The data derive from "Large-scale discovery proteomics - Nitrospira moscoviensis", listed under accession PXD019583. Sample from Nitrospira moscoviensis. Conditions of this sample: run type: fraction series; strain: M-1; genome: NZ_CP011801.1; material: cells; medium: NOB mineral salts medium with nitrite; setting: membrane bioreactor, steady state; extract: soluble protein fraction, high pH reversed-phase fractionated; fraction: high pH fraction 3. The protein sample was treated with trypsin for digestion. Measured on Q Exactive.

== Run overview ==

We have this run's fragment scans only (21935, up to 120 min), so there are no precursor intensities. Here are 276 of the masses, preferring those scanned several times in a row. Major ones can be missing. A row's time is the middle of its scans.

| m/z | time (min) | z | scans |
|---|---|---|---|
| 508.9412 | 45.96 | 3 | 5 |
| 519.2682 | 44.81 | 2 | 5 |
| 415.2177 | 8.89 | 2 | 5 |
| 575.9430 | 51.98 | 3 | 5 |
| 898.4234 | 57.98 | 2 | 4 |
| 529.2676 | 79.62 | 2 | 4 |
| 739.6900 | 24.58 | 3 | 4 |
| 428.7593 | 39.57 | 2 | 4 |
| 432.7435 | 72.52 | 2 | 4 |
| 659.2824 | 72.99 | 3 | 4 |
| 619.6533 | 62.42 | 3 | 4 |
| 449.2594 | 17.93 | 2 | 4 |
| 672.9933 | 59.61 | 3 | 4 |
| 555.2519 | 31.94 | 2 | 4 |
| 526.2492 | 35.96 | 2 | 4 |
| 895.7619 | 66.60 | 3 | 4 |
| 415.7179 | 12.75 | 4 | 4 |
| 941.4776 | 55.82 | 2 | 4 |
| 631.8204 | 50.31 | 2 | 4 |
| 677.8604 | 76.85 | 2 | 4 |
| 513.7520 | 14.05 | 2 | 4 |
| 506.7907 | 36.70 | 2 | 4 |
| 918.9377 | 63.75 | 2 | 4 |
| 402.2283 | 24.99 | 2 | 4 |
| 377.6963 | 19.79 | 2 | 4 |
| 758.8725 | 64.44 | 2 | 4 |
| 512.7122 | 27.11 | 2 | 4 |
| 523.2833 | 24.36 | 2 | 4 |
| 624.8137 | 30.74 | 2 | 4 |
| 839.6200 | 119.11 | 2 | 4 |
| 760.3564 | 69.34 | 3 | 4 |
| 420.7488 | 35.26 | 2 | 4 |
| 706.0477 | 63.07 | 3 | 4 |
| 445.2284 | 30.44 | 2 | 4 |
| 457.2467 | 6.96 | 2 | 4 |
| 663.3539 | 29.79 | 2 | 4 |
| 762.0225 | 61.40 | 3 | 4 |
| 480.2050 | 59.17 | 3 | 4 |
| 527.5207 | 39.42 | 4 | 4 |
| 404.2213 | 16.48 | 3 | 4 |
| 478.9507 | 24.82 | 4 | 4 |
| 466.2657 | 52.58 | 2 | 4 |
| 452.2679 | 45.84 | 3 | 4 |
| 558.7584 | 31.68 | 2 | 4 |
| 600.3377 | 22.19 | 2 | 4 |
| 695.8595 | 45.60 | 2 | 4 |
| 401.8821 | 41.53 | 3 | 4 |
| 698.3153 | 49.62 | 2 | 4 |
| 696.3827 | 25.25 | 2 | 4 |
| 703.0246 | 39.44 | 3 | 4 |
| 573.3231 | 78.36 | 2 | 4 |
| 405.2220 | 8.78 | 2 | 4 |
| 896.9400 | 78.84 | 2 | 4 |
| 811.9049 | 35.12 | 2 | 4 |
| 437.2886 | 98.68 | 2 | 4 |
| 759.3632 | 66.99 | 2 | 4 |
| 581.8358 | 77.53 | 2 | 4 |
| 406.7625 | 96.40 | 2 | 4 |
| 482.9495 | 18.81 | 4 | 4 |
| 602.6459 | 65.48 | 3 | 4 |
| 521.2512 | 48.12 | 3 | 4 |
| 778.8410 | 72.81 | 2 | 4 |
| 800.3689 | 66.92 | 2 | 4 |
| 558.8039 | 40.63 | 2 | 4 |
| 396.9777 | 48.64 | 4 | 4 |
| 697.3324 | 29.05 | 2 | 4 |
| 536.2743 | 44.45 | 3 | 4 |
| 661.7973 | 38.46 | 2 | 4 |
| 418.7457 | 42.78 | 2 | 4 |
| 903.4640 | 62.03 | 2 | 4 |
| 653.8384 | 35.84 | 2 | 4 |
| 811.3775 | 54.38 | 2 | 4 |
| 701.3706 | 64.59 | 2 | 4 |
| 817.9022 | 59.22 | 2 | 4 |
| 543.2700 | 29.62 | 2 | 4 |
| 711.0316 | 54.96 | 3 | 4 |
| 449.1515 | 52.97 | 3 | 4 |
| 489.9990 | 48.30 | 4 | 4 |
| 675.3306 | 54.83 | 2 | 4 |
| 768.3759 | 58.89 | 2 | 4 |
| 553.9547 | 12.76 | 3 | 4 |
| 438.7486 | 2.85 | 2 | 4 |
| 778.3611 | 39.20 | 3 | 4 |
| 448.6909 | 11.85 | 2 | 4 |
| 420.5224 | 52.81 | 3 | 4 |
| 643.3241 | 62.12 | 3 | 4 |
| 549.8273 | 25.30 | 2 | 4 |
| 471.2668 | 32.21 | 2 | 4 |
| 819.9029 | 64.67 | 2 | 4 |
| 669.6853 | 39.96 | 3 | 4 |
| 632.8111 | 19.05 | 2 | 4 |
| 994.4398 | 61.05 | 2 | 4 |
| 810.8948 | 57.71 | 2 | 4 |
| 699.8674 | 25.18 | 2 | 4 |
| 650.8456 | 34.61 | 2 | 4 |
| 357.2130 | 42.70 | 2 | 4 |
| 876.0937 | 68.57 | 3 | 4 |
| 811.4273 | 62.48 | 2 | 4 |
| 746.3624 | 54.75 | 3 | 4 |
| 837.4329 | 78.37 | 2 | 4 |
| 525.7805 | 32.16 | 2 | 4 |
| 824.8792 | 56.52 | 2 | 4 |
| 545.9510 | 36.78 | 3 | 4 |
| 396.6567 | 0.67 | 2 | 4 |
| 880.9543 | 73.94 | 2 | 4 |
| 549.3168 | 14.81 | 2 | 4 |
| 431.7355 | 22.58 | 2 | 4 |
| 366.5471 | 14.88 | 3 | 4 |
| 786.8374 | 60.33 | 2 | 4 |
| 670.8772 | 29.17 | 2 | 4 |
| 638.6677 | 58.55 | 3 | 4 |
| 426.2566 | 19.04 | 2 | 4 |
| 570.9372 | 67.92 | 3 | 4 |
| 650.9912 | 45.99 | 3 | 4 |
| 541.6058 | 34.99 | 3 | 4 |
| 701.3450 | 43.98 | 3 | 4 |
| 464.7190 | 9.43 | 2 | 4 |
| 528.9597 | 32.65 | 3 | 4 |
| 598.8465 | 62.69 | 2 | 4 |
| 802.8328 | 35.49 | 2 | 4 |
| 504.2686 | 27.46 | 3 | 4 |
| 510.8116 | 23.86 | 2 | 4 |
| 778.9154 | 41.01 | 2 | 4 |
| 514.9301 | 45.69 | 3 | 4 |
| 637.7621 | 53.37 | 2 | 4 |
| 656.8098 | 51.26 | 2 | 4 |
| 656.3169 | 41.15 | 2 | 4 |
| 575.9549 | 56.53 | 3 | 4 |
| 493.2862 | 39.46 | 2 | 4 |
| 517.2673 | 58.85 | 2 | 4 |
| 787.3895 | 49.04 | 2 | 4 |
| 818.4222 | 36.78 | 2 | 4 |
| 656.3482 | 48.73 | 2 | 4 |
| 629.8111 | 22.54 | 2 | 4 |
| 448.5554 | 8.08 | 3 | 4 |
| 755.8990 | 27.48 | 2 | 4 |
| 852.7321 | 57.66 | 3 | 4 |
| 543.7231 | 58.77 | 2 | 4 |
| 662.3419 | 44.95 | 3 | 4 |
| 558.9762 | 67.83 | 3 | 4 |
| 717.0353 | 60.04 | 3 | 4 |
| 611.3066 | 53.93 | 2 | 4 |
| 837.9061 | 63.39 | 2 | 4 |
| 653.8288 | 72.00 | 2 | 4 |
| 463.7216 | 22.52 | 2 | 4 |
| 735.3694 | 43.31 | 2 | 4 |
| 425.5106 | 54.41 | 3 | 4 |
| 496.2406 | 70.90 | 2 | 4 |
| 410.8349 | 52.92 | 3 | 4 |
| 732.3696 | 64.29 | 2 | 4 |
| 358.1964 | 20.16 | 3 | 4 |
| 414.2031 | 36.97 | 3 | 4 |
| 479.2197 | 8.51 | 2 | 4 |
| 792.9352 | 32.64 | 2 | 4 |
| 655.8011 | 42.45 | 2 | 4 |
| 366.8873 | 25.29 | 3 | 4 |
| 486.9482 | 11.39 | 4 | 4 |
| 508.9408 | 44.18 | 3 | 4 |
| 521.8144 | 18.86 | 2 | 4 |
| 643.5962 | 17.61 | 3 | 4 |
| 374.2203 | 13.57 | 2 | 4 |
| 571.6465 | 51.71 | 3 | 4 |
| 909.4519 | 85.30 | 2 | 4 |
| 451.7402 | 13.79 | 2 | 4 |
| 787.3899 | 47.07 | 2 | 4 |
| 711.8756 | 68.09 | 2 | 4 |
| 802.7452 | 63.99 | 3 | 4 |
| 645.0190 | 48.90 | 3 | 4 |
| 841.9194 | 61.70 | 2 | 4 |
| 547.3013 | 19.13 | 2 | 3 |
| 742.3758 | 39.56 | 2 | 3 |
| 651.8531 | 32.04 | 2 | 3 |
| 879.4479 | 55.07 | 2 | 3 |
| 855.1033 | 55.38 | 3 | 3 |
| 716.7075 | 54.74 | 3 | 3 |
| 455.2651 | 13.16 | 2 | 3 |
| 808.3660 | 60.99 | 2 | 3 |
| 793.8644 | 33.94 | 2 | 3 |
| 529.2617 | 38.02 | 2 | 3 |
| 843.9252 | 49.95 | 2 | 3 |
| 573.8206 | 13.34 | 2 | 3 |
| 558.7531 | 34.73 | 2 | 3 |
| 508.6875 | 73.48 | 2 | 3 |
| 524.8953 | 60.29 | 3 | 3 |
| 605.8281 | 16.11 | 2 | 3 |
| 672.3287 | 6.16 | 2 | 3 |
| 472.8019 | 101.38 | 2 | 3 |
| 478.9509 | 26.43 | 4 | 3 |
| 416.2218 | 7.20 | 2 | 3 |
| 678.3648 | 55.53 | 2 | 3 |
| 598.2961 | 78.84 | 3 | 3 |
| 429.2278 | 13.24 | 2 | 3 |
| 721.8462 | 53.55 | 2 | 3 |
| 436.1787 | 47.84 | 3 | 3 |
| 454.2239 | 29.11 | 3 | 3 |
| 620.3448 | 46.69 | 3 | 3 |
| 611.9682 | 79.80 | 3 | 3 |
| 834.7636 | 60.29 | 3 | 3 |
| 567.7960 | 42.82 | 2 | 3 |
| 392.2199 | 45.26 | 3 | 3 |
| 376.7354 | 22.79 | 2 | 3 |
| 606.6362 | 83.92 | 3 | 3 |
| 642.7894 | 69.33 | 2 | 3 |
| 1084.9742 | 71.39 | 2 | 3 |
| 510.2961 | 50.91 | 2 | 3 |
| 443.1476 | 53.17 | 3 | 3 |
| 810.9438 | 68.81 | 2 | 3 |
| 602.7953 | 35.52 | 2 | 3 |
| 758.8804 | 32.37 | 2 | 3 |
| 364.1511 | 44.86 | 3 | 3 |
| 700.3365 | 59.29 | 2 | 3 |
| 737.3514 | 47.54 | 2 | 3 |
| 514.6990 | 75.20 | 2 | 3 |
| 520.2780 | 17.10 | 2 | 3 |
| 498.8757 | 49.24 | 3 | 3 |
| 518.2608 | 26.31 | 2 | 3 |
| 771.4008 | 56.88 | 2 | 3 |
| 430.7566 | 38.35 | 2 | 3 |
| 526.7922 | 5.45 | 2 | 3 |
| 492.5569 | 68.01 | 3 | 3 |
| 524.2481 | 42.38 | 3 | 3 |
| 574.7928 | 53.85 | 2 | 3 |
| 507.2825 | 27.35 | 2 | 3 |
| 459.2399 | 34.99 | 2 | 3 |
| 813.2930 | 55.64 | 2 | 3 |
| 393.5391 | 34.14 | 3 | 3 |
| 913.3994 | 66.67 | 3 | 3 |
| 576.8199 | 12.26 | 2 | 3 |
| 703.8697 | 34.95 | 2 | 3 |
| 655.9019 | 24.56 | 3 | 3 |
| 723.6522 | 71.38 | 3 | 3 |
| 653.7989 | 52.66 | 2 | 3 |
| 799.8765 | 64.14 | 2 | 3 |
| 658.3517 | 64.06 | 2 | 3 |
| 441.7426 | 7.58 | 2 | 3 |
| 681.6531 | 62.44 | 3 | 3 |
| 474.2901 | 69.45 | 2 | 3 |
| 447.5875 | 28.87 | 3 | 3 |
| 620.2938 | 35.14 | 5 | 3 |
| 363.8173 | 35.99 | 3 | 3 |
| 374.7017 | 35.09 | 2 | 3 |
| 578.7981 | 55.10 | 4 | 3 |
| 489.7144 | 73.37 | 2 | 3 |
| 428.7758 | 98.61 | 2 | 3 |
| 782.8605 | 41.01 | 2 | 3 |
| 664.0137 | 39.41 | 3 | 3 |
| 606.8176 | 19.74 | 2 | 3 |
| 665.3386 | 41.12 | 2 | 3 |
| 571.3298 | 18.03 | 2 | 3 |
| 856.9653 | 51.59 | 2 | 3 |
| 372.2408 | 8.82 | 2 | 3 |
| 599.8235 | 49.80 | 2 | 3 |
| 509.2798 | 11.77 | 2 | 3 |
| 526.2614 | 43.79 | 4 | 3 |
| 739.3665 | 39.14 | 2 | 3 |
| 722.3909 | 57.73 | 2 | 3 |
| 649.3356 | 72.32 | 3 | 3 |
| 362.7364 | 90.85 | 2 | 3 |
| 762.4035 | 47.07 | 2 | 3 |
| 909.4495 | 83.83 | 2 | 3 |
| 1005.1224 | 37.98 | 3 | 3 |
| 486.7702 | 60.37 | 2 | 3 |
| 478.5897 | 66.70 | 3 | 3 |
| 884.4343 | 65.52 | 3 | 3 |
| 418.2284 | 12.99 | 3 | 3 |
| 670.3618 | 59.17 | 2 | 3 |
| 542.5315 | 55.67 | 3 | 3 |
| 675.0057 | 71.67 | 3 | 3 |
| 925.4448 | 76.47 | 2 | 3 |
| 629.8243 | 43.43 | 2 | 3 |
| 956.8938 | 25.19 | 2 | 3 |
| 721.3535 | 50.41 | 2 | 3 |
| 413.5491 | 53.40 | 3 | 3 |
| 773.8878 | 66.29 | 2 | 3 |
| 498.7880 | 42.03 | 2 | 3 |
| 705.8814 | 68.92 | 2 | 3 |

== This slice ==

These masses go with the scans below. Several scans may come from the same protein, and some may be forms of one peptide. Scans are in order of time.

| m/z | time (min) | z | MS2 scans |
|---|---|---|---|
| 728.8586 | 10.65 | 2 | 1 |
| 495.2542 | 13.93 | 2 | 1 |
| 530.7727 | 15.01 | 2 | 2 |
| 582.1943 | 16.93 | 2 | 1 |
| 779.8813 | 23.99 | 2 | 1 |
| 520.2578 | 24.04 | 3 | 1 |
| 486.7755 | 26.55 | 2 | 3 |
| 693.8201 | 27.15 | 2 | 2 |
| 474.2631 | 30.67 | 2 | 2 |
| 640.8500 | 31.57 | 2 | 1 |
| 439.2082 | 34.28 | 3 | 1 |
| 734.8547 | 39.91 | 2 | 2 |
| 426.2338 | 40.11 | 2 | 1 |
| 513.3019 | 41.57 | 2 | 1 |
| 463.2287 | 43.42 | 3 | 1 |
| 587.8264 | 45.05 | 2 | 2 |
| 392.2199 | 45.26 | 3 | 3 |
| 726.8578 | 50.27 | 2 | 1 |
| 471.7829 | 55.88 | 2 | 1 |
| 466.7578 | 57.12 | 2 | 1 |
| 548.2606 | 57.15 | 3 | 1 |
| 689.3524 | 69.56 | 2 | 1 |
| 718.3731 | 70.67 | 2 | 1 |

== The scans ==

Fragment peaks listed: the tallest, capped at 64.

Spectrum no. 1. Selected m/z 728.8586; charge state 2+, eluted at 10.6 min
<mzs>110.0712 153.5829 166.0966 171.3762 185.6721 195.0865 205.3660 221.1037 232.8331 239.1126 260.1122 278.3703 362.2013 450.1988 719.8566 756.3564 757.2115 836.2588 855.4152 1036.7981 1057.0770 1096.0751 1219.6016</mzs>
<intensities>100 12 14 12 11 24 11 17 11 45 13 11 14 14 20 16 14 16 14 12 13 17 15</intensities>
Top candidate: HTTYVVAGHEAGSK (0.90)
Source protein: DNA ligase (ligA, A0A0K2GCN1)
Interpreted peaks: 362.20 is y4, 756.36 is y8, 855.42 is y9, 239.11 is b2, 221.10 is b2-H2O, 719.86 is precursor-H2O(2+), 195.09 is int(GH), 110.07 is imm. H

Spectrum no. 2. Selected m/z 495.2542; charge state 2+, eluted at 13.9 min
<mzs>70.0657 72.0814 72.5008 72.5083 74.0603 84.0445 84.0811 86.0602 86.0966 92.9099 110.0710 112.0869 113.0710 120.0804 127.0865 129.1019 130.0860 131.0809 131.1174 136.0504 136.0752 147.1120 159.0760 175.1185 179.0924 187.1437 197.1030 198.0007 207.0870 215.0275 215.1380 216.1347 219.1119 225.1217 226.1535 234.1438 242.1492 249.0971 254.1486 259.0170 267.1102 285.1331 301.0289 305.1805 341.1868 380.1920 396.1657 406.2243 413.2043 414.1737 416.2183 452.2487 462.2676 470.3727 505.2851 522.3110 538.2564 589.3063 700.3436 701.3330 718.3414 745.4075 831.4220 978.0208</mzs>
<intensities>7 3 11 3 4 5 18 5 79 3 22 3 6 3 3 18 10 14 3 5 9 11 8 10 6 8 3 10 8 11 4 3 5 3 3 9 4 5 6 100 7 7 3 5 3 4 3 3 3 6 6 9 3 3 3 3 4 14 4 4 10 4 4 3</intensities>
Top candidate: GTIEHFASK (0.99)
Source protein: DNA ligase (ligA, A0A0K2GCN1)
Interpreted peaks: 147.11 is y1, 234.14 is y2, 305.18 is y3, 452.25 is y4, 589.31 is y5, 718.34 is y6, 831.42 is y7, 416.22 is y7(2+), 159.08 is b2, 538.26 is b5, 129.10 is y1-H2O, 130.09 is y1-NH3, 216.13 is y2-H2O, 700.34 is y6-H2O, 254.15 is b3-H2O, 131.08 is a2, 187.14 is int(TI-CO), 215.14 is int(TI), 219.11 is int(FA), 285.13 is int(HF), 380.19 is int(IEH), 396.17 is int(EHF-H2O), 414.17 is int(EHF), 74.06 is imm. T, 84.04 is imm. E-H2O, 84.08 is imm. K-NH3, 86.10 is imm. L/I, 110.07 is imm. H, 120.08 is imm. F

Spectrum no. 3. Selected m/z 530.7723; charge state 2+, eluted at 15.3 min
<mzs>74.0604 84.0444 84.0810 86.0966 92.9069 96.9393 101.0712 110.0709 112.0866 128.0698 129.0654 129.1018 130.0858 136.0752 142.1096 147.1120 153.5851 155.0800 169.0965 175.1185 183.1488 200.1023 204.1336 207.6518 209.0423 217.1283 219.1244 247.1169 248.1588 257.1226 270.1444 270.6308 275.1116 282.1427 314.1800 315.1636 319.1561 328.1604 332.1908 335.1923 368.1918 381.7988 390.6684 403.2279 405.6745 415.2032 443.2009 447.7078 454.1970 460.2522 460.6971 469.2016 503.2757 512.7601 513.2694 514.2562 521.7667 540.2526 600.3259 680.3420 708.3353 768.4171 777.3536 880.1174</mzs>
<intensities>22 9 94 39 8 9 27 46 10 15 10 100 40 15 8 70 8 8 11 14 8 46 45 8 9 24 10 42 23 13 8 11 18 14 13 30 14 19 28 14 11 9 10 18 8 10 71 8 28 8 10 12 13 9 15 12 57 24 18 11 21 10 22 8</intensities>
Top candidate: QAMNIEGLGK (0.90)
Source protein: DNA ligase (ligA, A0A0K2GCN1)
Interpreted peaks: 147.11 is y1, 204.13 is y2, 503.28 is y5, 200.10 is b2, 129.10 is y1-H2O, 130.09 is y1-NH3, 540.25 is b5-H2O, 101.07 is a1, 521.77 is precursor-H2O(2+), 84.04 is imm. E-H2O, 84.08 is imm. K-NH3, 86.10 is imm. L/I

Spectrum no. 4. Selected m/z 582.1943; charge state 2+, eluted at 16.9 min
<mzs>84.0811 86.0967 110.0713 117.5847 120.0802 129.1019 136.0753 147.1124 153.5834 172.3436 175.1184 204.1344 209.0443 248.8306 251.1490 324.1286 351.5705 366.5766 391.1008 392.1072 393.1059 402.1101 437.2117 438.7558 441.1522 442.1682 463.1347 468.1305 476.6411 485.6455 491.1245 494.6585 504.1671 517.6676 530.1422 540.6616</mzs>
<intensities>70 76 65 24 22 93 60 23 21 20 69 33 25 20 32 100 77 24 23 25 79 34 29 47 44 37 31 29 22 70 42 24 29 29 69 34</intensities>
Top candidate: no confident match

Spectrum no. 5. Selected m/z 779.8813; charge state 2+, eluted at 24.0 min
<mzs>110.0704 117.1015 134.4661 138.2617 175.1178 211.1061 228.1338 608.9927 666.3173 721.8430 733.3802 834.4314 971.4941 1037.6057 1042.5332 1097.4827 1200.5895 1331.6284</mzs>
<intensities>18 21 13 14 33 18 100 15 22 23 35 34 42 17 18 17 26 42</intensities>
Top candidate: VQMSAAHTSTQLER (0.99)
Source protein: 2-amino-3-ketobutyrate coenzyme A ligase (kbl, A0A0K2GJ14)
Interpreted peaks: 175.12 is y1, 733.38 is y6, 834.43 is y7, 971.49 is y8, 1042.53 is y9, 1200.59 is y11, 1331.63 is y12, 666.32 is y12(2+), 228.13 is b2, 721.84 is y13-NH3(2+), 211.11 is b2-NH3, 110.07 is imm. H

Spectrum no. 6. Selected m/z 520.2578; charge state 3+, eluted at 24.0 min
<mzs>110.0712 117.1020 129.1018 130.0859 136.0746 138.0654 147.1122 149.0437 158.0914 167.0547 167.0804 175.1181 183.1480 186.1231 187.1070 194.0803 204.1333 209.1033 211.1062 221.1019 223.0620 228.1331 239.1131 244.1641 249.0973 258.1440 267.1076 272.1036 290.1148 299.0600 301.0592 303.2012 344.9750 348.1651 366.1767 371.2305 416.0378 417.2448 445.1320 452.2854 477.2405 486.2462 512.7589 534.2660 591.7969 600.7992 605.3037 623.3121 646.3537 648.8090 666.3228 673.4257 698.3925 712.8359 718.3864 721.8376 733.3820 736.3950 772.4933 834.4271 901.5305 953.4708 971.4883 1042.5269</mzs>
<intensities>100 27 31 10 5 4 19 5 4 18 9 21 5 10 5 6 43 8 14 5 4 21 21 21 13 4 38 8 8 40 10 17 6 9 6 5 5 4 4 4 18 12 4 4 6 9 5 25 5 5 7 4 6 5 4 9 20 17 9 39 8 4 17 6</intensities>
The same neutral mass as scan 5, in a different charge state and at about the same time. Recurring here: scan 5's b2, y1, y6, y7, y8, y9 and y12(2+).
Top candidate: VQMSAAHTSTQLER (0.99)
Source protein: 2-amino-3-ketobutyrate coenzyme A ligase (kbl, A0A0K2GJ14)
Interpreted peaks: 175.12 is y1, 417.24 is y3, 646.35 is y5, 733.38 is y6, 834.43 is y7, 971.49 is y8, 486.25 is y8(2+), 1042.53 is y9, 600.80 is y11(2+), 666.32 is y12(2+), 228.13 is b2, 158.09 is y1-NH3, 953.47 is y8-H2O, 477.24 is y8-H2O(2+), 512.76 is y9-H2O(2+), 591.80 is y11-H2O(2+), 721.84 is y13-NH3(2+), 211.11 is b2-NH3, 272.10 is int(MSA-H2O), 290.11 is int(MSA), 110.07 is imm. H

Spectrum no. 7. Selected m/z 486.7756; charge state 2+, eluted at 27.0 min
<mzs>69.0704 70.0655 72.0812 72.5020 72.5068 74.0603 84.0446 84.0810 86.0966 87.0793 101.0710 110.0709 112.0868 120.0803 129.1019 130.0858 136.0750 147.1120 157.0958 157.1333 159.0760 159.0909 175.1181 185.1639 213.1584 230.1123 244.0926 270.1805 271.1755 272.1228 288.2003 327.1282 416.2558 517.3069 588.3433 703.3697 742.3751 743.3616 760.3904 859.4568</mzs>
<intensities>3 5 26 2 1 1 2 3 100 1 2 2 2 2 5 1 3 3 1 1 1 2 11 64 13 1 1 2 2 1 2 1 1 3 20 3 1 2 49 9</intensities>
Top candidate: IVGDATQLR (0.99)
Source protein: Cyclophilin TM1367-like domain-containing protein (NITMOv2_1453, A0A0K2GAA9)
Interpreted peaks: 175.12 is y1, 288.20 is y2, 416.26 is y3, 517.31 is y4, 588.34 is y5, 703.37 is y6, 760.39 is y7, 859.46 is y8, 213.16 is b2, 270.18 is b3, 271.18 is y2-NH3, 742.38 is y7-H2O, 743.36 is y7-NH3, 185.16 is a2, 129.10 is int(VG-CO), 157.10 is int(VG), 230.11 is int(TQ), 244.09 is int(GDA), 272.12 is int(VGD), 72.08 is imm. V, 74.06 is imm. T, 84.04 is imm. Q-NH3, 86.10 is imm. L/I, 101.07 is imm. Q, 112.09 is imm. R-NH3

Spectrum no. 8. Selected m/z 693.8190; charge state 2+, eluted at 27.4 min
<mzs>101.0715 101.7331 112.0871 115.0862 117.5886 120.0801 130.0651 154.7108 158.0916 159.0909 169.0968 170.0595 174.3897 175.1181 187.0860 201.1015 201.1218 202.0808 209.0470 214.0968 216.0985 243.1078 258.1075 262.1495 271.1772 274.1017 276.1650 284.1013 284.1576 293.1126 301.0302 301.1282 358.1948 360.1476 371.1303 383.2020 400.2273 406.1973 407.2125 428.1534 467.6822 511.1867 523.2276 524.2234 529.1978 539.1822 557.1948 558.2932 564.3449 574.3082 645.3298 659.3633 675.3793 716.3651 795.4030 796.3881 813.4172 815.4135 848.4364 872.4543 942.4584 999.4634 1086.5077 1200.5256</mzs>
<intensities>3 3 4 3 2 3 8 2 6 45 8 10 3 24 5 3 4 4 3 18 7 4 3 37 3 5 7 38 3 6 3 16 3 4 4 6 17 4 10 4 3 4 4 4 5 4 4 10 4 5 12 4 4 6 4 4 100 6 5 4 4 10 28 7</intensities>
Top candidate: WNSGEPASGTPAGR (0.99)
Source protein: Uncharacterized protein (NITMOv2_4476, A0A0K2GIT2)
Interpreted peaks: 175.12 is y1, 400.23 is y4, 558.29 is y6, 645.33 is y7, 716.37 is y8, 813.42 is y9, 407.21 is y9(2+), 942.46 is y10, 1086.51 is y12, 301.13 is b2, 158.09 is y1-NH3, 383.20 is y4-NH3, 795.40 is y9-H2O, 796.39 is y9-NH3, 284.10 is b2-NH3, 371.13 is b3-NH3, 428.15 is b4-NH3, 557.19 is b5-NH3, 169.10 is int(PA), 202.08 is int(NS), 216.10 is int(ASG), 274.10 is int(SGE), 112.09 is imm. R-NH3, 159.09 is imm. W

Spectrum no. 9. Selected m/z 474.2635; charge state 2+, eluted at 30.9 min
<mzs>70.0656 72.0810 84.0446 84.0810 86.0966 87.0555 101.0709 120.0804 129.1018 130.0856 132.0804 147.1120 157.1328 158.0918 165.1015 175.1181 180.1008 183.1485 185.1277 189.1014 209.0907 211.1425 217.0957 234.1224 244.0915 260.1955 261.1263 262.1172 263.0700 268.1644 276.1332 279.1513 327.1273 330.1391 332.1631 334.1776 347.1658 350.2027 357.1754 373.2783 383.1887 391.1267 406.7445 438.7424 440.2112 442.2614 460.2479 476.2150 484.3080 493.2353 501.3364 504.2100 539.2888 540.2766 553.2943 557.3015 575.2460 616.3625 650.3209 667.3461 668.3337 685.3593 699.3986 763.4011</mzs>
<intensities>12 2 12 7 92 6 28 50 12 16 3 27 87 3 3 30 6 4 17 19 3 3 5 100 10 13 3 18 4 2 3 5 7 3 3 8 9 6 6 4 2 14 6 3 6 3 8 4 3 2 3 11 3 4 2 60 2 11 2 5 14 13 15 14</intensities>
Top candidate: ALM(+15.99)DQIIK (0.99)
Source protein: Uncharacterized protein (NITMOv2_4476, A0A0K2GIT2)
Interpreted peaks: 147.11 is y1, 260.20 is y2, 373.28 is y3, 501.34 is y4, 616.36 is y5, 763.40 is y6, 438.74 is y7(2+), 185.13 is b2, 332.16 is b3, 575.25 is b5, 129.10 is y1-H2O, 130.09 is y1-NH3, 484.31 is y4-NH3, 699.40 is y6-CH4SO, 406.74 is y7-CH4SO(2+), 268.16 is b3-CH4SO, 383.19 is b4-CH4SO, 157.13 is a2, 442.26 is precursor-CH4SO(2+), 357.18 is int(DQI), 391.13 is int(M(+15.99)DQ), 504.21 is int(LM(+15.99)DQ), 84.04 is imm. Q-NH3, 84.08 is imm. K-NH3, 86.10 is imm. L/I, 101.07 is imm. Q

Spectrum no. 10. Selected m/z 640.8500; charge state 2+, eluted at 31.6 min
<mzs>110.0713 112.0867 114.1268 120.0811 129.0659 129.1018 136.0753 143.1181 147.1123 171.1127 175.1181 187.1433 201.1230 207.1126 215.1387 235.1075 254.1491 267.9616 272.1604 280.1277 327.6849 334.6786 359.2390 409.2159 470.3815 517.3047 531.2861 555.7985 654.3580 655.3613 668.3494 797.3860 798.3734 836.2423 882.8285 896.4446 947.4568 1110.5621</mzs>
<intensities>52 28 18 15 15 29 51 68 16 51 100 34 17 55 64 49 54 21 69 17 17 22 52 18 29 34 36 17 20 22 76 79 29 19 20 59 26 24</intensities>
Top candidate: AVTLVEHGDALR (0.99)
Source protein: 2-amino-3-ketobutyrate coenzyme A ligase (kbl, A0A0K2GJ14)
Interpreted peaks: 175.12 is y1, 359.24 is y3, 531.29 is y5, 668.35 is y6, 334.68 is y6(2+), 797.39 is y7, 896.44 is y8, 555.80 is y10(2+), 171.11 is b2, 272.16 is b3, 254.15 is b3-H2O, 143.12 is a2, 187.14 is int(TL-CO), 201.12 is int(VT), 215.14 is int(TL), 110.07 is imm. H, 112.09 is imm. R-NH3

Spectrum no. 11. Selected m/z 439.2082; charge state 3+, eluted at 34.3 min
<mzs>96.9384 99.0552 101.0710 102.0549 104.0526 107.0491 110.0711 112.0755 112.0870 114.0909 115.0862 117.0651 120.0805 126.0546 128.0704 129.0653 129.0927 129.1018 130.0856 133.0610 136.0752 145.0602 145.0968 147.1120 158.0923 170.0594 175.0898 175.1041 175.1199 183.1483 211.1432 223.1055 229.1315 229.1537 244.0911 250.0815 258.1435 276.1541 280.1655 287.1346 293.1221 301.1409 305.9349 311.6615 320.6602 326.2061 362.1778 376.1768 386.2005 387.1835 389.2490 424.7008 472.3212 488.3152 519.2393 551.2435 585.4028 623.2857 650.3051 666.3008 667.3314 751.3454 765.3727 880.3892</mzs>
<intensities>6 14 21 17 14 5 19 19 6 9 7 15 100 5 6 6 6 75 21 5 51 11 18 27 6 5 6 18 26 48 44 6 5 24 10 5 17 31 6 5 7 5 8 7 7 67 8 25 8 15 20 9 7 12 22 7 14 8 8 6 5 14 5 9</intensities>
Top candidate: GSYKDVFDQEK (0.99)
Source protein: Uncharacterized protein (NITMOv2_4347, A0A0K2GID2)
Interpreted peaks: 147.11 is y1, 276.15 is y2, 519.24 is y4, 666.30 is y5, 765.37 is y6, 145.06 is b2, 551.24 is b5, 650.31 is b6, 129.10 is y1-H2O, 130.09 is y1-NH3, 258.14 is y2-H2O, 386.20 is y3-H2O, 387.18 is y3-NH3, 117.07 is a2, 101.07 is imm. Q, 102.05 is imm. E, 120.08 is imm. F, 136.08 is imm. Y
Probably co-isolated: RVDHDQPLSSEVLTR [z=4] - 175.12 is y1, 389.25 is y3, 488.32 is y4, 623.29 is b5, 751.35 is b6

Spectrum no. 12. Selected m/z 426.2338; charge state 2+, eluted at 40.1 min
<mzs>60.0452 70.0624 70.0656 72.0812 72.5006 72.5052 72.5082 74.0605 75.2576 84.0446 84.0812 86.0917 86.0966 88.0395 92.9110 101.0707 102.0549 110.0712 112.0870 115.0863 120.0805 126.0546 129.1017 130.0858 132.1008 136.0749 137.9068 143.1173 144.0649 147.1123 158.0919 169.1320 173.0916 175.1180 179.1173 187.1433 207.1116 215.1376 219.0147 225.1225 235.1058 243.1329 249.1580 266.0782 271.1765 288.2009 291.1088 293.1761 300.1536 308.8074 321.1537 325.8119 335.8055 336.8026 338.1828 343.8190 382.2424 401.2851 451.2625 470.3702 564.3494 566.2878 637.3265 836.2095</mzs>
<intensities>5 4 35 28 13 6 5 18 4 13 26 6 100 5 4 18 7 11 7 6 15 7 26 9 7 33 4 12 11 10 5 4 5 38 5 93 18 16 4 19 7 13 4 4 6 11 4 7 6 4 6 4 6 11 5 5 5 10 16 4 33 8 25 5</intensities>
Top candidate: TLADLYR (0.99)
Source protein: DNA ligase (ligA, A0A0K2GCN1)
Interpreted peaks: 175.12 is y1, 338.18 is y2, 451.26 is y3, 566.29 is y4, 637.33 is y5, 215.14 is b2, 158.09 is y1-NH3, 321.15 is y2-NH3, 74.06 is a1, 187.14 is a2, 300.15 is int(LAD), 86.10 is imm. L/I, 88.04 is imm. D, 112.09 is imm. R-NH3, 136.07 is imm. Y

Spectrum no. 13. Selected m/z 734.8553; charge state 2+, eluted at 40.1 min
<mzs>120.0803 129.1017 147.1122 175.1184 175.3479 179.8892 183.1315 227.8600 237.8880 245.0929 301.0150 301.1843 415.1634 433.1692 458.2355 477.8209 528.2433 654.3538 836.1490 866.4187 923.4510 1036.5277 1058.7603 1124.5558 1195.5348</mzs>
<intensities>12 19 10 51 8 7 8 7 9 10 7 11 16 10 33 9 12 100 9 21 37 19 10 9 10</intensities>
Top candidate: TPM(+15.99)SLGPDPVPADR (0.90)
Source protein: Cyclophilin TM1367-like domain-containing protein (NITMOv2_1453, A0A0K2GAA9)
Interpreted peaks: 175.12 is y1, 458.24 is y4, 654.35 is y6, 866.42 is y8, 923.45 is y9, 1036.53 is y10, 433.17 is b4, 415.16 is b4-H2O, 528.24 is b5-H2O, 245.09 is int(PM(+15.99))

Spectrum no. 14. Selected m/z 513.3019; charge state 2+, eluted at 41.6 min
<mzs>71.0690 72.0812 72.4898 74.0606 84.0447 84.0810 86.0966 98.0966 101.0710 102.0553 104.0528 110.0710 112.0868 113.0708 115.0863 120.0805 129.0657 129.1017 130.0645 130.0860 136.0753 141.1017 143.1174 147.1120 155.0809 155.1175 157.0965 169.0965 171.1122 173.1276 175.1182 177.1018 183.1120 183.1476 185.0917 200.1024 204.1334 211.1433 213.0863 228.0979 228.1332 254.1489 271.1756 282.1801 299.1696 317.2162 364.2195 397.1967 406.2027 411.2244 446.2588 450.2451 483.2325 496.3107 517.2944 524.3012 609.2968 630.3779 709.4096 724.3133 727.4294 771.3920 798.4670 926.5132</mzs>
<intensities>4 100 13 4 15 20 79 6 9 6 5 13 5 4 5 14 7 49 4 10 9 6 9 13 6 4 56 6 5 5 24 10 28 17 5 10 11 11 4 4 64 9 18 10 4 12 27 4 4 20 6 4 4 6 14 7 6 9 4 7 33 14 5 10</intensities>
Top candidate: VGAAPLAELGK (0.99)
Source protein: DNA ligase (ligA, A0A0K2GCN1)
Interpreted peaks: 147.11 is y1, 204.13 is y2, 317.22 is y3, 446.26 is y4, 517.29 is y5, 630.38 is y6, 727.43 is y7, 364.22 is y7(2+), 798.47 is y8, 157.10 is b2, 228.13 is b3, 299.17 is b4, 130.09 is y1-NH3, 129.10 is a2, 271.18 is a4, 101.07 is int(GA-CO), 129.07 is int(GA), 141.10 is int(AP-CO), 143.12 is int(LG-CO), 169.10 is int(AP), 171.11 is int(LG), 183.15 is int(PL-CO), 200.10 is int(GAA), 211.14 is int(PL), 282.18 is int(APL), 411.22 is int(PLAE), 524.30 is int(PLAEL), 72.08 is imm. V, 84.04 is imm. E-H2O, 84.08 is imm. K-NH3, 86.10 is imm. L/I, 102.06 is imm. E

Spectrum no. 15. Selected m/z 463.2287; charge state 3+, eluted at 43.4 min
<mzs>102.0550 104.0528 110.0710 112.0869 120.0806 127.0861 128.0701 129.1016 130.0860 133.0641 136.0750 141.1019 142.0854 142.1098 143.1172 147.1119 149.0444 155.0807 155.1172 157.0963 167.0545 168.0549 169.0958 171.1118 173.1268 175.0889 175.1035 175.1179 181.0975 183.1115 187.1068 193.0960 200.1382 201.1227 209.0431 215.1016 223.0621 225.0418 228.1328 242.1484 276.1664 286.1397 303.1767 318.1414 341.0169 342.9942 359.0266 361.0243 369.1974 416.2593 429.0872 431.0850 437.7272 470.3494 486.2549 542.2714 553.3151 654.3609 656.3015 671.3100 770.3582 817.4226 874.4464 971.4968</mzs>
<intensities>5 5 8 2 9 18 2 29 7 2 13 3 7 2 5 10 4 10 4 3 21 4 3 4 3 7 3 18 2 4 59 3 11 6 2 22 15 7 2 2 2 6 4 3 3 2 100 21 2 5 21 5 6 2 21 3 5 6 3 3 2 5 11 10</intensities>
Top candidate: DVAMPGYTHLQR (0.99)
Source protein: Argininosuccinate lyase (argH, A0A0K2G7A4)
Interpreted peaks: 175.12 is y1, 303.18 is y2, 416.26 is y3, 553.32 is y4, 654.36 is y5, 817.42 is y6, 874.45 is y7, 437.73 is y7(2+), 971.50 is y8, 486.25 is y8(2+), 215.10 is b2, 286.14 is b3, 187.11 is a2, 318.14 is int(PGY), 104.05 is imm. M, 110.07 is imm. H, 112.09 is imm. R-NH3, 136.08 is imm. Y

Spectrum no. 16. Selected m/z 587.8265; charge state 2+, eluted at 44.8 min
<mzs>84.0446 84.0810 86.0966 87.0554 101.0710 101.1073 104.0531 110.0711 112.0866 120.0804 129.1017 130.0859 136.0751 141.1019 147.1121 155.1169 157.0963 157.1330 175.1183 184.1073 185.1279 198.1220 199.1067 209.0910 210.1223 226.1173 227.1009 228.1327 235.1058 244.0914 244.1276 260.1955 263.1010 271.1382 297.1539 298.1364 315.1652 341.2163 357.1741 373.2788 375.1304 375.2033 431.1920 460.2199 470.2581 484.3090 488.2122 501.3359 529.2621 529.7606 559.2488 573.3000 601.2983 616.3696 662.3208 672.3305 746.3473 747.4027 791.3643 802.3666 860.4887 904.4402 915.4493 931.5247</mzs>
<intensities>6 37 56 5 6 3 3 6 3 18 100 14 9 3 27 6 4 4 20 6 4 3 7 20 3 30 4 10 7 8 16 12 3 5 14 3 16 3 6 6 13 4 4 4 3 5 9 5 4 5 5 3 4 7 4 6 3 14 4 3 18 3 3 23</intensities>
Compared with scan 9, the neutral mass is about 227.13 Da heavier. The peaks in common include that scan's y1, y2, y3, y4 and y5. Shifted by that mass: scan 9's b5 to 802.37 (b7 here).
Top candidate: DKALMDQIIK (0.99)
Source protein: Uncharacterized protein (NITMOv2_4476, A0A0K2GIT2)
Interpreted peaks: 147.11 is y1, 260.20 is y2, 373.28 is y3, 501.34 is y4, 616.37 is y5, 747.40 is y6, 860.49 is y7, 931.52 is y8, 244.13 is b2, 315.17 is b3, 802.37 is b7, 915.45 is b8, 129.10 is y1-H2O, 130.09 is y1-NH3, 484.31 is y4-NH3, 226.12 is b2-H2O, 227.10 is b2-NH3, 297.15 is b3-H2O, 298.14 is b3-NH3, 271.14 is b5-H2O(2+), 157.13 is int(AL-CO), 185.13 is int(AL), 244.09 is int(DQ), 357.17 is int(DQI), 375.13 is int(MDQ), 431.19 is int(ALMD), 470.26 is int(DQII), 488.21 is int(LMDQ), 84.04 is imm. Q-NH3, 84.08 is imm. K-NH3, 86.10 is imm. L/I, 101.07 is imm. Q, 101.11 is imm. K, 104.05 is imm. M

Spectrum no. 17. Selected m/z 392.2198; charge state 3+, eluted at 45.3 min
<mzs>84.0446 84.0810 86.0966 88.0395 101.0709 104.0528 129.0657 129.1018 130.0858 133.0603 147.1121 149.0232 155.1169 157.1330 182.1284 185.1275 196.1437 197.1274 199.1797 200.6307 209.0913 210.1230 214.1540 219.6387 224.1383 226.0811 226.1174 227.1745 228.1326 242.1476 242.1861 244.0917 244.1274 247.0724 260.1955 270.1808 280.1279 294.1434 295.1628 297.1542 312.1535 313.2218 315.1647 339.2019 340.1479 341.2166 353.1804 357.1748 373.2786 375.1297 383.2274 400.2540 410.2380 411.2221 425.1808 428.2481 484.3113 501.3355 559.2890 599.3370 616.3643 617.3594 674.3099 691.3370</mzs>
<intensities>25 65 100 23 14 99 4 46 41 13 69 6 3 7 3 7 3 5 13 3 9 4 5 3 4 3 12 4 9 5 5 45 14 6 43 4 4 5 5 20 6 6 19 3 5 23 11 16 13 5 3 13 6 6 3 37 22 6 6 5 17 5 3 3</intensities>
Same neutral mass as scan 16, in a different charge state and at about the same time. Recurring here: that scan's b2, b3, y1, y2, y3, y4 and y5.
Top candidate: DKALMDQIIK (0.99)
Source protein: Uncharacterized protein (NITMOv2_4476, A0A0K2GIT2)
Interpreted peaks: 147.11 is y1, 260.20 is y2, 373.28 is y3, 501.34 is y4, 616.36 is y5, 244.13 is b2, 315.16 is b3, 428.25 is b4, 559.29 is b5, 674.31 is b6, 129.10 is y1-H2O, 130.09 is y1-NH3, 242.19 is y2-H2O, 484.31 is y4-NH3, 599.34 is y5-NH3, 226.12 is b2-H2O, 297.15 is b3-H2O, 410.24 is b4-H2O, 411.22 is b4-NH3, 88.04 is a1, 400.25 is a4, 157.13 is int(AL-CO), 185.13 is int(AL), 199.18 is int(II-CO), 214.15 is int(QI-CO), 227.17 is int(II), 242.15 is int(QI), 244.09 is int(DQ), 247.07 is int(MD), 313.22 is int(KAL), 357.17 is int(DQI), 375.13 is int(MDQ), 84.04 is imm. Q-NH3, 84.08 is imm. K-NH3, 86.10 is imm. L/I, 101.07 is imm. Q, 104.05 is imm. M

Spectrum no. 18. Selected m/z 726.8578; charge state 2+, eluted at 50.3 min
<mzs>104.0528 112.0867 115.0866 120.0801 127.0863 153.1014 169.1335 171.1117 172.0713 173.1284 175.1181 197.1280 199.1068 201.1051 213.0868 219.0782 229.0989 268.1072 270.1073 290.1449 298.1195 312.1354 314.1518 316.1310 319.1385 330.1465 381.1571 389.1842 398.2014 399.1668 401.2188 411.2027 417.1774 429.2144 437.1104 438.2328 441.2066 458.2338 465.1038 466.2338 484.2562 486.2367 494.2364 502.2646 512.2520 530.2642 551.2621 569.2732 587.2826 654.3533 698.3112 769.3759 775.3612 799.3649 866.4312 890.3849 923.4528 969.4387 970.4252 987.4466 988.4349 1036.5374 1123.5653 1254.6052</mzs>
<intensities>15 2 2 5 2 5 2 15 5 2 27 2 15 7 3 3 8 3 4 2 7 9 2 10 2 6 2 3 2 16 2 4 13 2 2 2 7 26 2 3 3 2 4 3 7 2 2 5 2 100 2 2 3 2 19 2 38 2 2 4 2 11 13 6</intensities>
Against scan 13, the neutral mass is about 16.00 Da lighter. Recurring here: scan 13's y1, y4, y6, y8, y9 and y10. Moved by the same mass: scan 13's b4 to 417.18.
Top candidate: TPMSLGPDPVPADR (0.99)
Source protein: Cyclophilin TM1367-like domain-containing protein (NITMOv2_1453, A0A0K2GAA9)
Interpreted peaks: 175.12 is y1, 290.14 is y2, 458.23 is y4, 654.35 is y6, 769.38 is y7, 866.43 is y8, 923.45 is y9, 1036.54 is y10, 1123.57 is y11, 1254.61 is y12, 199.11 is b2, 330.15 is b3, 417.18 is b4, 530.26 is b5, 587.28 is b6, 799.36 is b8, 441.21 is y4-NH3, 312.14 is b3-H2O, 399.17 is b4-H2O, 512.25 is b5-H2O, 569.27 is b6-H2O, 171.11 is a2, 389.18 is a4, 502.26 is a5, 169.13 is int(PV-CO), 197.13 is int(PV), 201.11 is int(PM-CO), 213.09 is int(PD), 219.08 is int(MS), 229.10 is int(PM), 270.11 is int(GPD), 298.12 is int(PMS-H2O), 316.13 is int(PMS), 429.21 is int(PMSL), 486.24 is int(PMSLG), 104.05 is imm. M, 112.09 is imm. R-NH3

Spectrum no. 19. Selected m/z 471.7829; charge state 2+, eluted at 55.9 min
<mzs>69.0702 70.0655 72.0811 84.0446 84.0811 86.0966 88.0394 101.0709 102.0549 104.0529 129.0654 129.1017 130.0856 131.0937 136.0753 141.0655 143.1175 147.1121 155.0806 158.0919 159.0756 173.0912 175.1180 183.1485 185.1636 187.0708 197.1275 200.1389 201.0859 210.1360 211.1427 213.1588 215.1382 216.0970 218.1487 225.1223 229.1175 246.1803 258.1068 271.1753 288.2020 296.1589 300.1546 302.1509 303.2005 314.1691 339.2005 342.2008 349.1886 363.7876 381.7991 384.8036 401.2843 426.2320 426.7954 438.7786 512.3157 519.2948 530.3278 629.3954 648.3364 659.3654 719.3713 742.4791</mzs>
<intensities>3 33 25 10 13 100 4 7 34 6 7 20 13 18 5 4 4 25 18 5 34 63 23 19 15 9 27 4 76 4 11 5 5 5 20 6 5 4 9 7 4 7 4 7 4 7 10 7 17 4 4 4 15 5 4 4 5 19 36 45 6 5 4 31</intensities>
Top candidate: AEIVELLR (0.99)
Source protein: 2-amino-3-ketobutyrate coenzyme A ligase (kbl, A0A0K2GJ14)
Interpreted peaks: 175.12 is y1, 288.20 is y2, 401.28 is y3, 530.33 is y4, 629.40 is y5, 742.48 is y6, 201.09 is b2, 314.17 is b3, 158.09 is y1-NH3, 271.18 is y2-NH3, 512.32 is y4-H2O, 296.16 is b3-H2O, 173.09 is a2, 185.16 is int(IV-CO), 213.16 is int(IV), 229.12 is int(VE), 342.20 is int(EIV), 72.08 is imm. V, 84.04 is imm. E-H2O, 86.10 is imm. L/I, 102.05 is imm. E

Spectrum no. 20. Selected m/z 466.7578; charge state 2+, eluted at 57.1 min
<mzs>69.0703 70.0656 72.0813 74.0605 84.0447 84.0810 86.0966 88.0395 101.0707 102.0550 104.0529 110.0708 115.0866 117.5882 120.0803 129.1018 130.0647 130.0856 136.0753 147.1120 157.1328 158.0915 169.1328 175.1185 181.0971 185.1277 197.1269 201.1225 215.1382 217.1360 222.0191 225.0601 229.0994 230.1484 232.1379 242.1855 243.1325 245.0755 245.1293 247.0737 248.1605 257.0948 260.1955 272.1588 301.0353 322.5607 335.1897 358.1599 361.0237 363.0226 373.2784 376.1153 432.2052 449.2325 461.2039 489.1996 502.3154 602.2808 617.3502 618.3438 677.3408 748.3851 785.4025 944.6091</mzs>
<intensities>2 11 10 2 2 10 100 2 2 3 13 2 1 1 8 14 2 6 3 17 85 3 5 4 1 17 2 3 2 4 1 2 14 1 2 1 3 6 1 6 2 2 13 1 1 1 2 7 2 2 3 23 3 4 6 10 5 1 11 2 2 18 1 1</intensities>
Relative to scan 9, the neutral mass is about 15.01 Da lighter. Recurring here: that scan's b2, y1, y2 and y3. Shifted by that mass: scan 9's y6 to 748.39.
Top candidate: ALMDQ(+0.98)IIK (0.99)
Source protein: Uncharacterized protein (NITMOv2_4476, A0A0K2GIT2)
Interpreted peaks: 147.11 is y1, 260.20 is y2, 373.28 is y3, 502.32 is y4, 617.35 is y5, 748.39 is y6, 185.13 is b2, 129.10 is y1-H2O, 130.09 is y1-NH3, 242.19 is y2-H2O, 157.13 is a2, 215.14 is int(Q(+0.98)I-CO), 217.14 is int(LM-CO), 243.13 is int(Q(+0.98)I), 245.08 is int(DQ(+0.98)), 245.13 is int(LM), 247.07 is int(MD), 358.16 is int(DQ(+0.98)I), 376.12 is int(MDQ(+0.98)), 489.20 is int(LMDQ(+0.98)), 84.08 is imm. K-NH3, 86.10 is imm. L/I, 88.04 is imm. D, 104.05 is imm. M

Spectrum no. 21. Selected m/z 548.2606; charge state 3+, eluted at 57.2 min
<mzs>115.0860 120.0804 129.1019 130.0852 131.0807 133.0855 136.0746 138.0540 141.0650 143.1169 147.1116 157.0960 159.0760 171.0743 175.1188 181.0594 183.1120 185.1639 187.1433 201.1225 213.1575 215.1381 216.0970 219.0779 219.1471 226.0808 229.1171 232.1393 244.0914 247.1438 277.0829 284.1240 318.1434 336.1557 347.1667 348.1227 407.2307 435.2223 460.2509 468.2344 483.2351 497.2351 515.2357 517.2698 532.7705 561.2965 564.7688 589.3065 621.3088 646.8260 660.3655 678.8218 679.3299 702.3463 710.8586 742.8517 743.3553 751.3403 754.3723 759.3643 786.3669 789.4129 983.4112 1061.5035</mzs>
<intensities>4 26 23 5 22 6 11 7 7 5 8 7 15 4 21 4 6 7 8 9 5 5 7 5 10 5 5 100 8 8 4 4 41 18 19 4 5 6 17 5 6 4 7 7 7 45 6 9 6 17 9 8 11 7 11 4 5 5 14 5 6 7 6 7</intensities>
Top candidate: ASQDLVAM(+15.99)EVTLDGR and a sodium ion in place of a proton (+21.982 Da), position not fixed by the fragments (0.90)
Source protein: Uncharacterized protein (NITMOv2_4476, A0A0K2GIT2)
Interpreted peaks: 175.12 is y1, 232.14 is y2, 347.17 is y3, 460.25 is y4, 561.30 is y5, 660.37 is y6, 515.24 is y9(2+), 564.77 is y10(2+), 621.31 is y11(2+), 678.82 is y12(2+), 742.85 is y13(2+), 786.37 is y14(2+), 159.08 is b2, 983.41 is b9, 483.24 is y9-CH4SO(2+), 532.77 is y10-CH4SO(2+), 646.83 is y12-CH4SO(2+), 710.86 is y13-CH4SO(2+), 754.37 is y14-CH4SO(2+), 141.07 is b2-H2O, 497.24 is b5-H2O, 131.08 is a2, 183.11 is int(VT-H2O), 185.16 is int(LV-CO), 187.14 is int(TL-CO), 201.12 is int(VT), 213.16 is int(LV), 215.14 is int(TL), 216.10 is int(SQ), 219.08 is int(AM(+15.99)), 229.12 is int(DL), 244.09 is int(QD), 679.33 is y12(2+) isotope, 743.36 is y13(2+) isotope

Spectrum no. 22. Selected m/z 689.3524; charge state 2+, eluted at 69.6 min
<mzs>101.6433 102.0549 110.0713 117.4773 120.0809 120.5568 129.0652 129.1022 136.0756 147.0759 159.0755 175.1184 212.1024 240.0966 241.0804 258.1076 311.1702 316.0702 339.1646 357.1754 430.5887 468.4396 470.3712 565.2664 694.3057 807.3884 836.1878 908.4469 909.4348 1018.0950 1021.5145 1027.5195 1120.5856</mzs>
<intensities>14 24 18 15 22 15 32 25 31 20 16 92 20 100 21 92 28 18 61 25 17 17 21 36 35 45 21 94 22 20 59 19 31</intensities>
Top candidate: EQVLTLEGFADR (0.99)
Source protein: DNA ligase (ligA, A0A0K2GCN1)
Interpreted peaks: 175.12 is y1, 565.27 is y5, 694.31 is y6, 807.39 is y7, 908.45 is y8, 1021.51 is y9, 1120.59 is y10, 258.11 is b2, 357.18 is b3, 240.10 is b2-H2O, 241.08 is b2-NH3, 339.16 is b3-H2O, 102.05 is a1, 120.08 is imm. F

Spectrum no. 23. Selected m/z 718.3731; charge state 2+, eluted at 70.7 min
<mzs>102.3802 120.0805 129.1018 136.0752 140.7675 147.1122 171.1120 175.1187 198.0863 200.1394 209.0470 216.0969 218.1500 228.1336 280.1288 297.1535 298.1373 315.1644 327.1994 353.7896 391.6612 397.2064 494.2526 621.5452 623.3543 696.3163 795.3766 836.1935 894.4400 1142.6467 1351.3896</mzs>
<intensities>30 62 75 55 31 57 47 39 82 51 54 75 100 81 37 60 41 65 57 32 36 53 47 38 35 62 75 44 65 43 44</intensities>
Top candidate: QSVVQVVSDFEAK (0.99)
Source protein: Putative Transcriptional regulator, Crp/Fnr family (NITMOv2_3277, A0A0K2GFD1)
Interpreted peaks: 147.11 is y1, 218.15 is y2, 494.25 is y4, 696.32 is y6, 795.38 is y7, 894.44 is y8, 216.10 is b2, 315.16 is b3, 129.10 is y1-H2O, 200.14 is y2-H2O, 198.09 is b2-H2O, 297.15 is b3-H2O, 298.14 is b3-NH3, 397.21 is b4-NH3, 623.35 is b6-H2O, 228.13 is int(VQ), 327.20 is int(VVQ), 120.08 is imm. F

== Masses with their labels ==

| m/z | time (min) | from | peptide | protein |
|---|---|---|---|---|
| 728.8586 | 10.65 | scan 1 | HTTYVVAGHEAGSK | ligA |
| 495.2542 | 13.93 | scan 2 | GTIEHFASK | ligA |
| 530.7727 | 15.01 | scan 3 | QAMNIEGLGK | ligA |
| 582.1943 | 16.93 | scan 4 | not assigned | - |
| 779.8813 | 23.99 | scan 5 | VQMSAAHTSTQLER | kbl |
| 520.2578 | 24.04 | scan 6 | VQMSAAHTSTQLER | kbl |
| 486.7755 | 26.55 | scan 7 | IVGDATQLR | Cyclophilin TM1367-like domain-containing protein (A0A0K2GAA9) |
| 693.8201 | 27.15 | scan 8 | WNSGEPASGTPAGR | Uncharacterized protein (A0A0K2GIT2) |
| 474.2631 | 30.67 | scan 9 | ALM(+15.99)DQIIK | Uncharacterized protein (A0A0K2GIT2) |
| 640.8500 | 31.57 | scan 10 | AVTLVEHGDALR | kbl |
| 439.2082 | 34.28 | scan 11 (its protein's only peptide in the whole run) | GSYKDVFDQEK | Uncharacterized protein (A0A0K2GID2) (rests on one peptide) |
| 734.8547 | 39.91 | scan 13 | TPM(+15.99)SLGPDPVPADR | Cyclophilin TM1367-like domain-containing protein (A0A0K2GAA9) |
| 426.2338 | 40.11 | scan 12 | TLADLYR | ligA |
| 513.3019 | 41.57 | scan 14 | VGAAPLAELGK | ligA |
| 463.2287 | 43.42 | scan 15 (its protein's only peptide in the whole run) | DVAMPGYTHLQR | argH (rests on one peptide) |
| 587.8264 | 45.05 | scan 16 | DKALMDQIIK | Uncharacterized protein (A0A0K2GIT2) |
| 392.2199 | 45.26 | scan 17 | DKALMDQIIK | Uncharacterized protein (A0A0K2GIT2) |
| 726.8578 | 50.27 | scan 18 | TPMSLGPDPVPADR | Cyclophilin TM1367-like domain-containing protein (A0A0K2GAA9) |
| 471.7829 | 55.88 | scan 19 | AEIVELLR | kbl |
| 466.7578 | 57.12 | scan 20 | ALMDQ(+0.98)IIK | Uncharacterized protein (A0A0K2GIT2) |
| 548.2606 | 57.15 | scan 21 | ASQDLVAM(+15.99)EVTLDGR plus a sodium ion in place of a proton (+21.982 Da), site not determined | Uncharacterized protein (A0A0K2GIT2) |
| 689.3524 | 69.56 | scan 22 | EQVLTLEGFADR | ligA |
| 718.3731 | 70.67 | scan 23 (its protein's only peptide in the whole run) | QSVVQVVSDFEAK | Putative Transcriptional regulator, Crp/Fnr family (A0A0K2GFD1) (rests on one peptide) |

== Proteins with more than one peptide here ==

- Scans 1, 2, 3, 12, 14 and 22: 6 peptides of DNA ligase (ligA, A0A0K2GCN1). These scans cover residues 97-107, 470-488, 502-508, 512-523 and 666-679 of its 707 residues.
- Scans 5, 6, 10 and 19: 3 peptides of 2-amino-3-ketobutyrate coenzyme A ligase (kbl, A0A0K2GJ14). These scans cover residues 256-263, 286-297 and 367-380 of its 396 residues.
- Scans 7, 13 and 18: 2 peptides of Cyclophilin TM1367-like domain-containing protein (NITMOv2_1453, A0A0K2GAA9). These scans cover residues 91-104 and 111-119 of its 132 residues.
- Scans 8, 9, 16, 17, 20 and 21: 4 peptides of Uncharacterized protein (NITMOv2_4476, A0A0K2GIT2). These scans cover residues 76-89 and 136-160 of its 169 residues.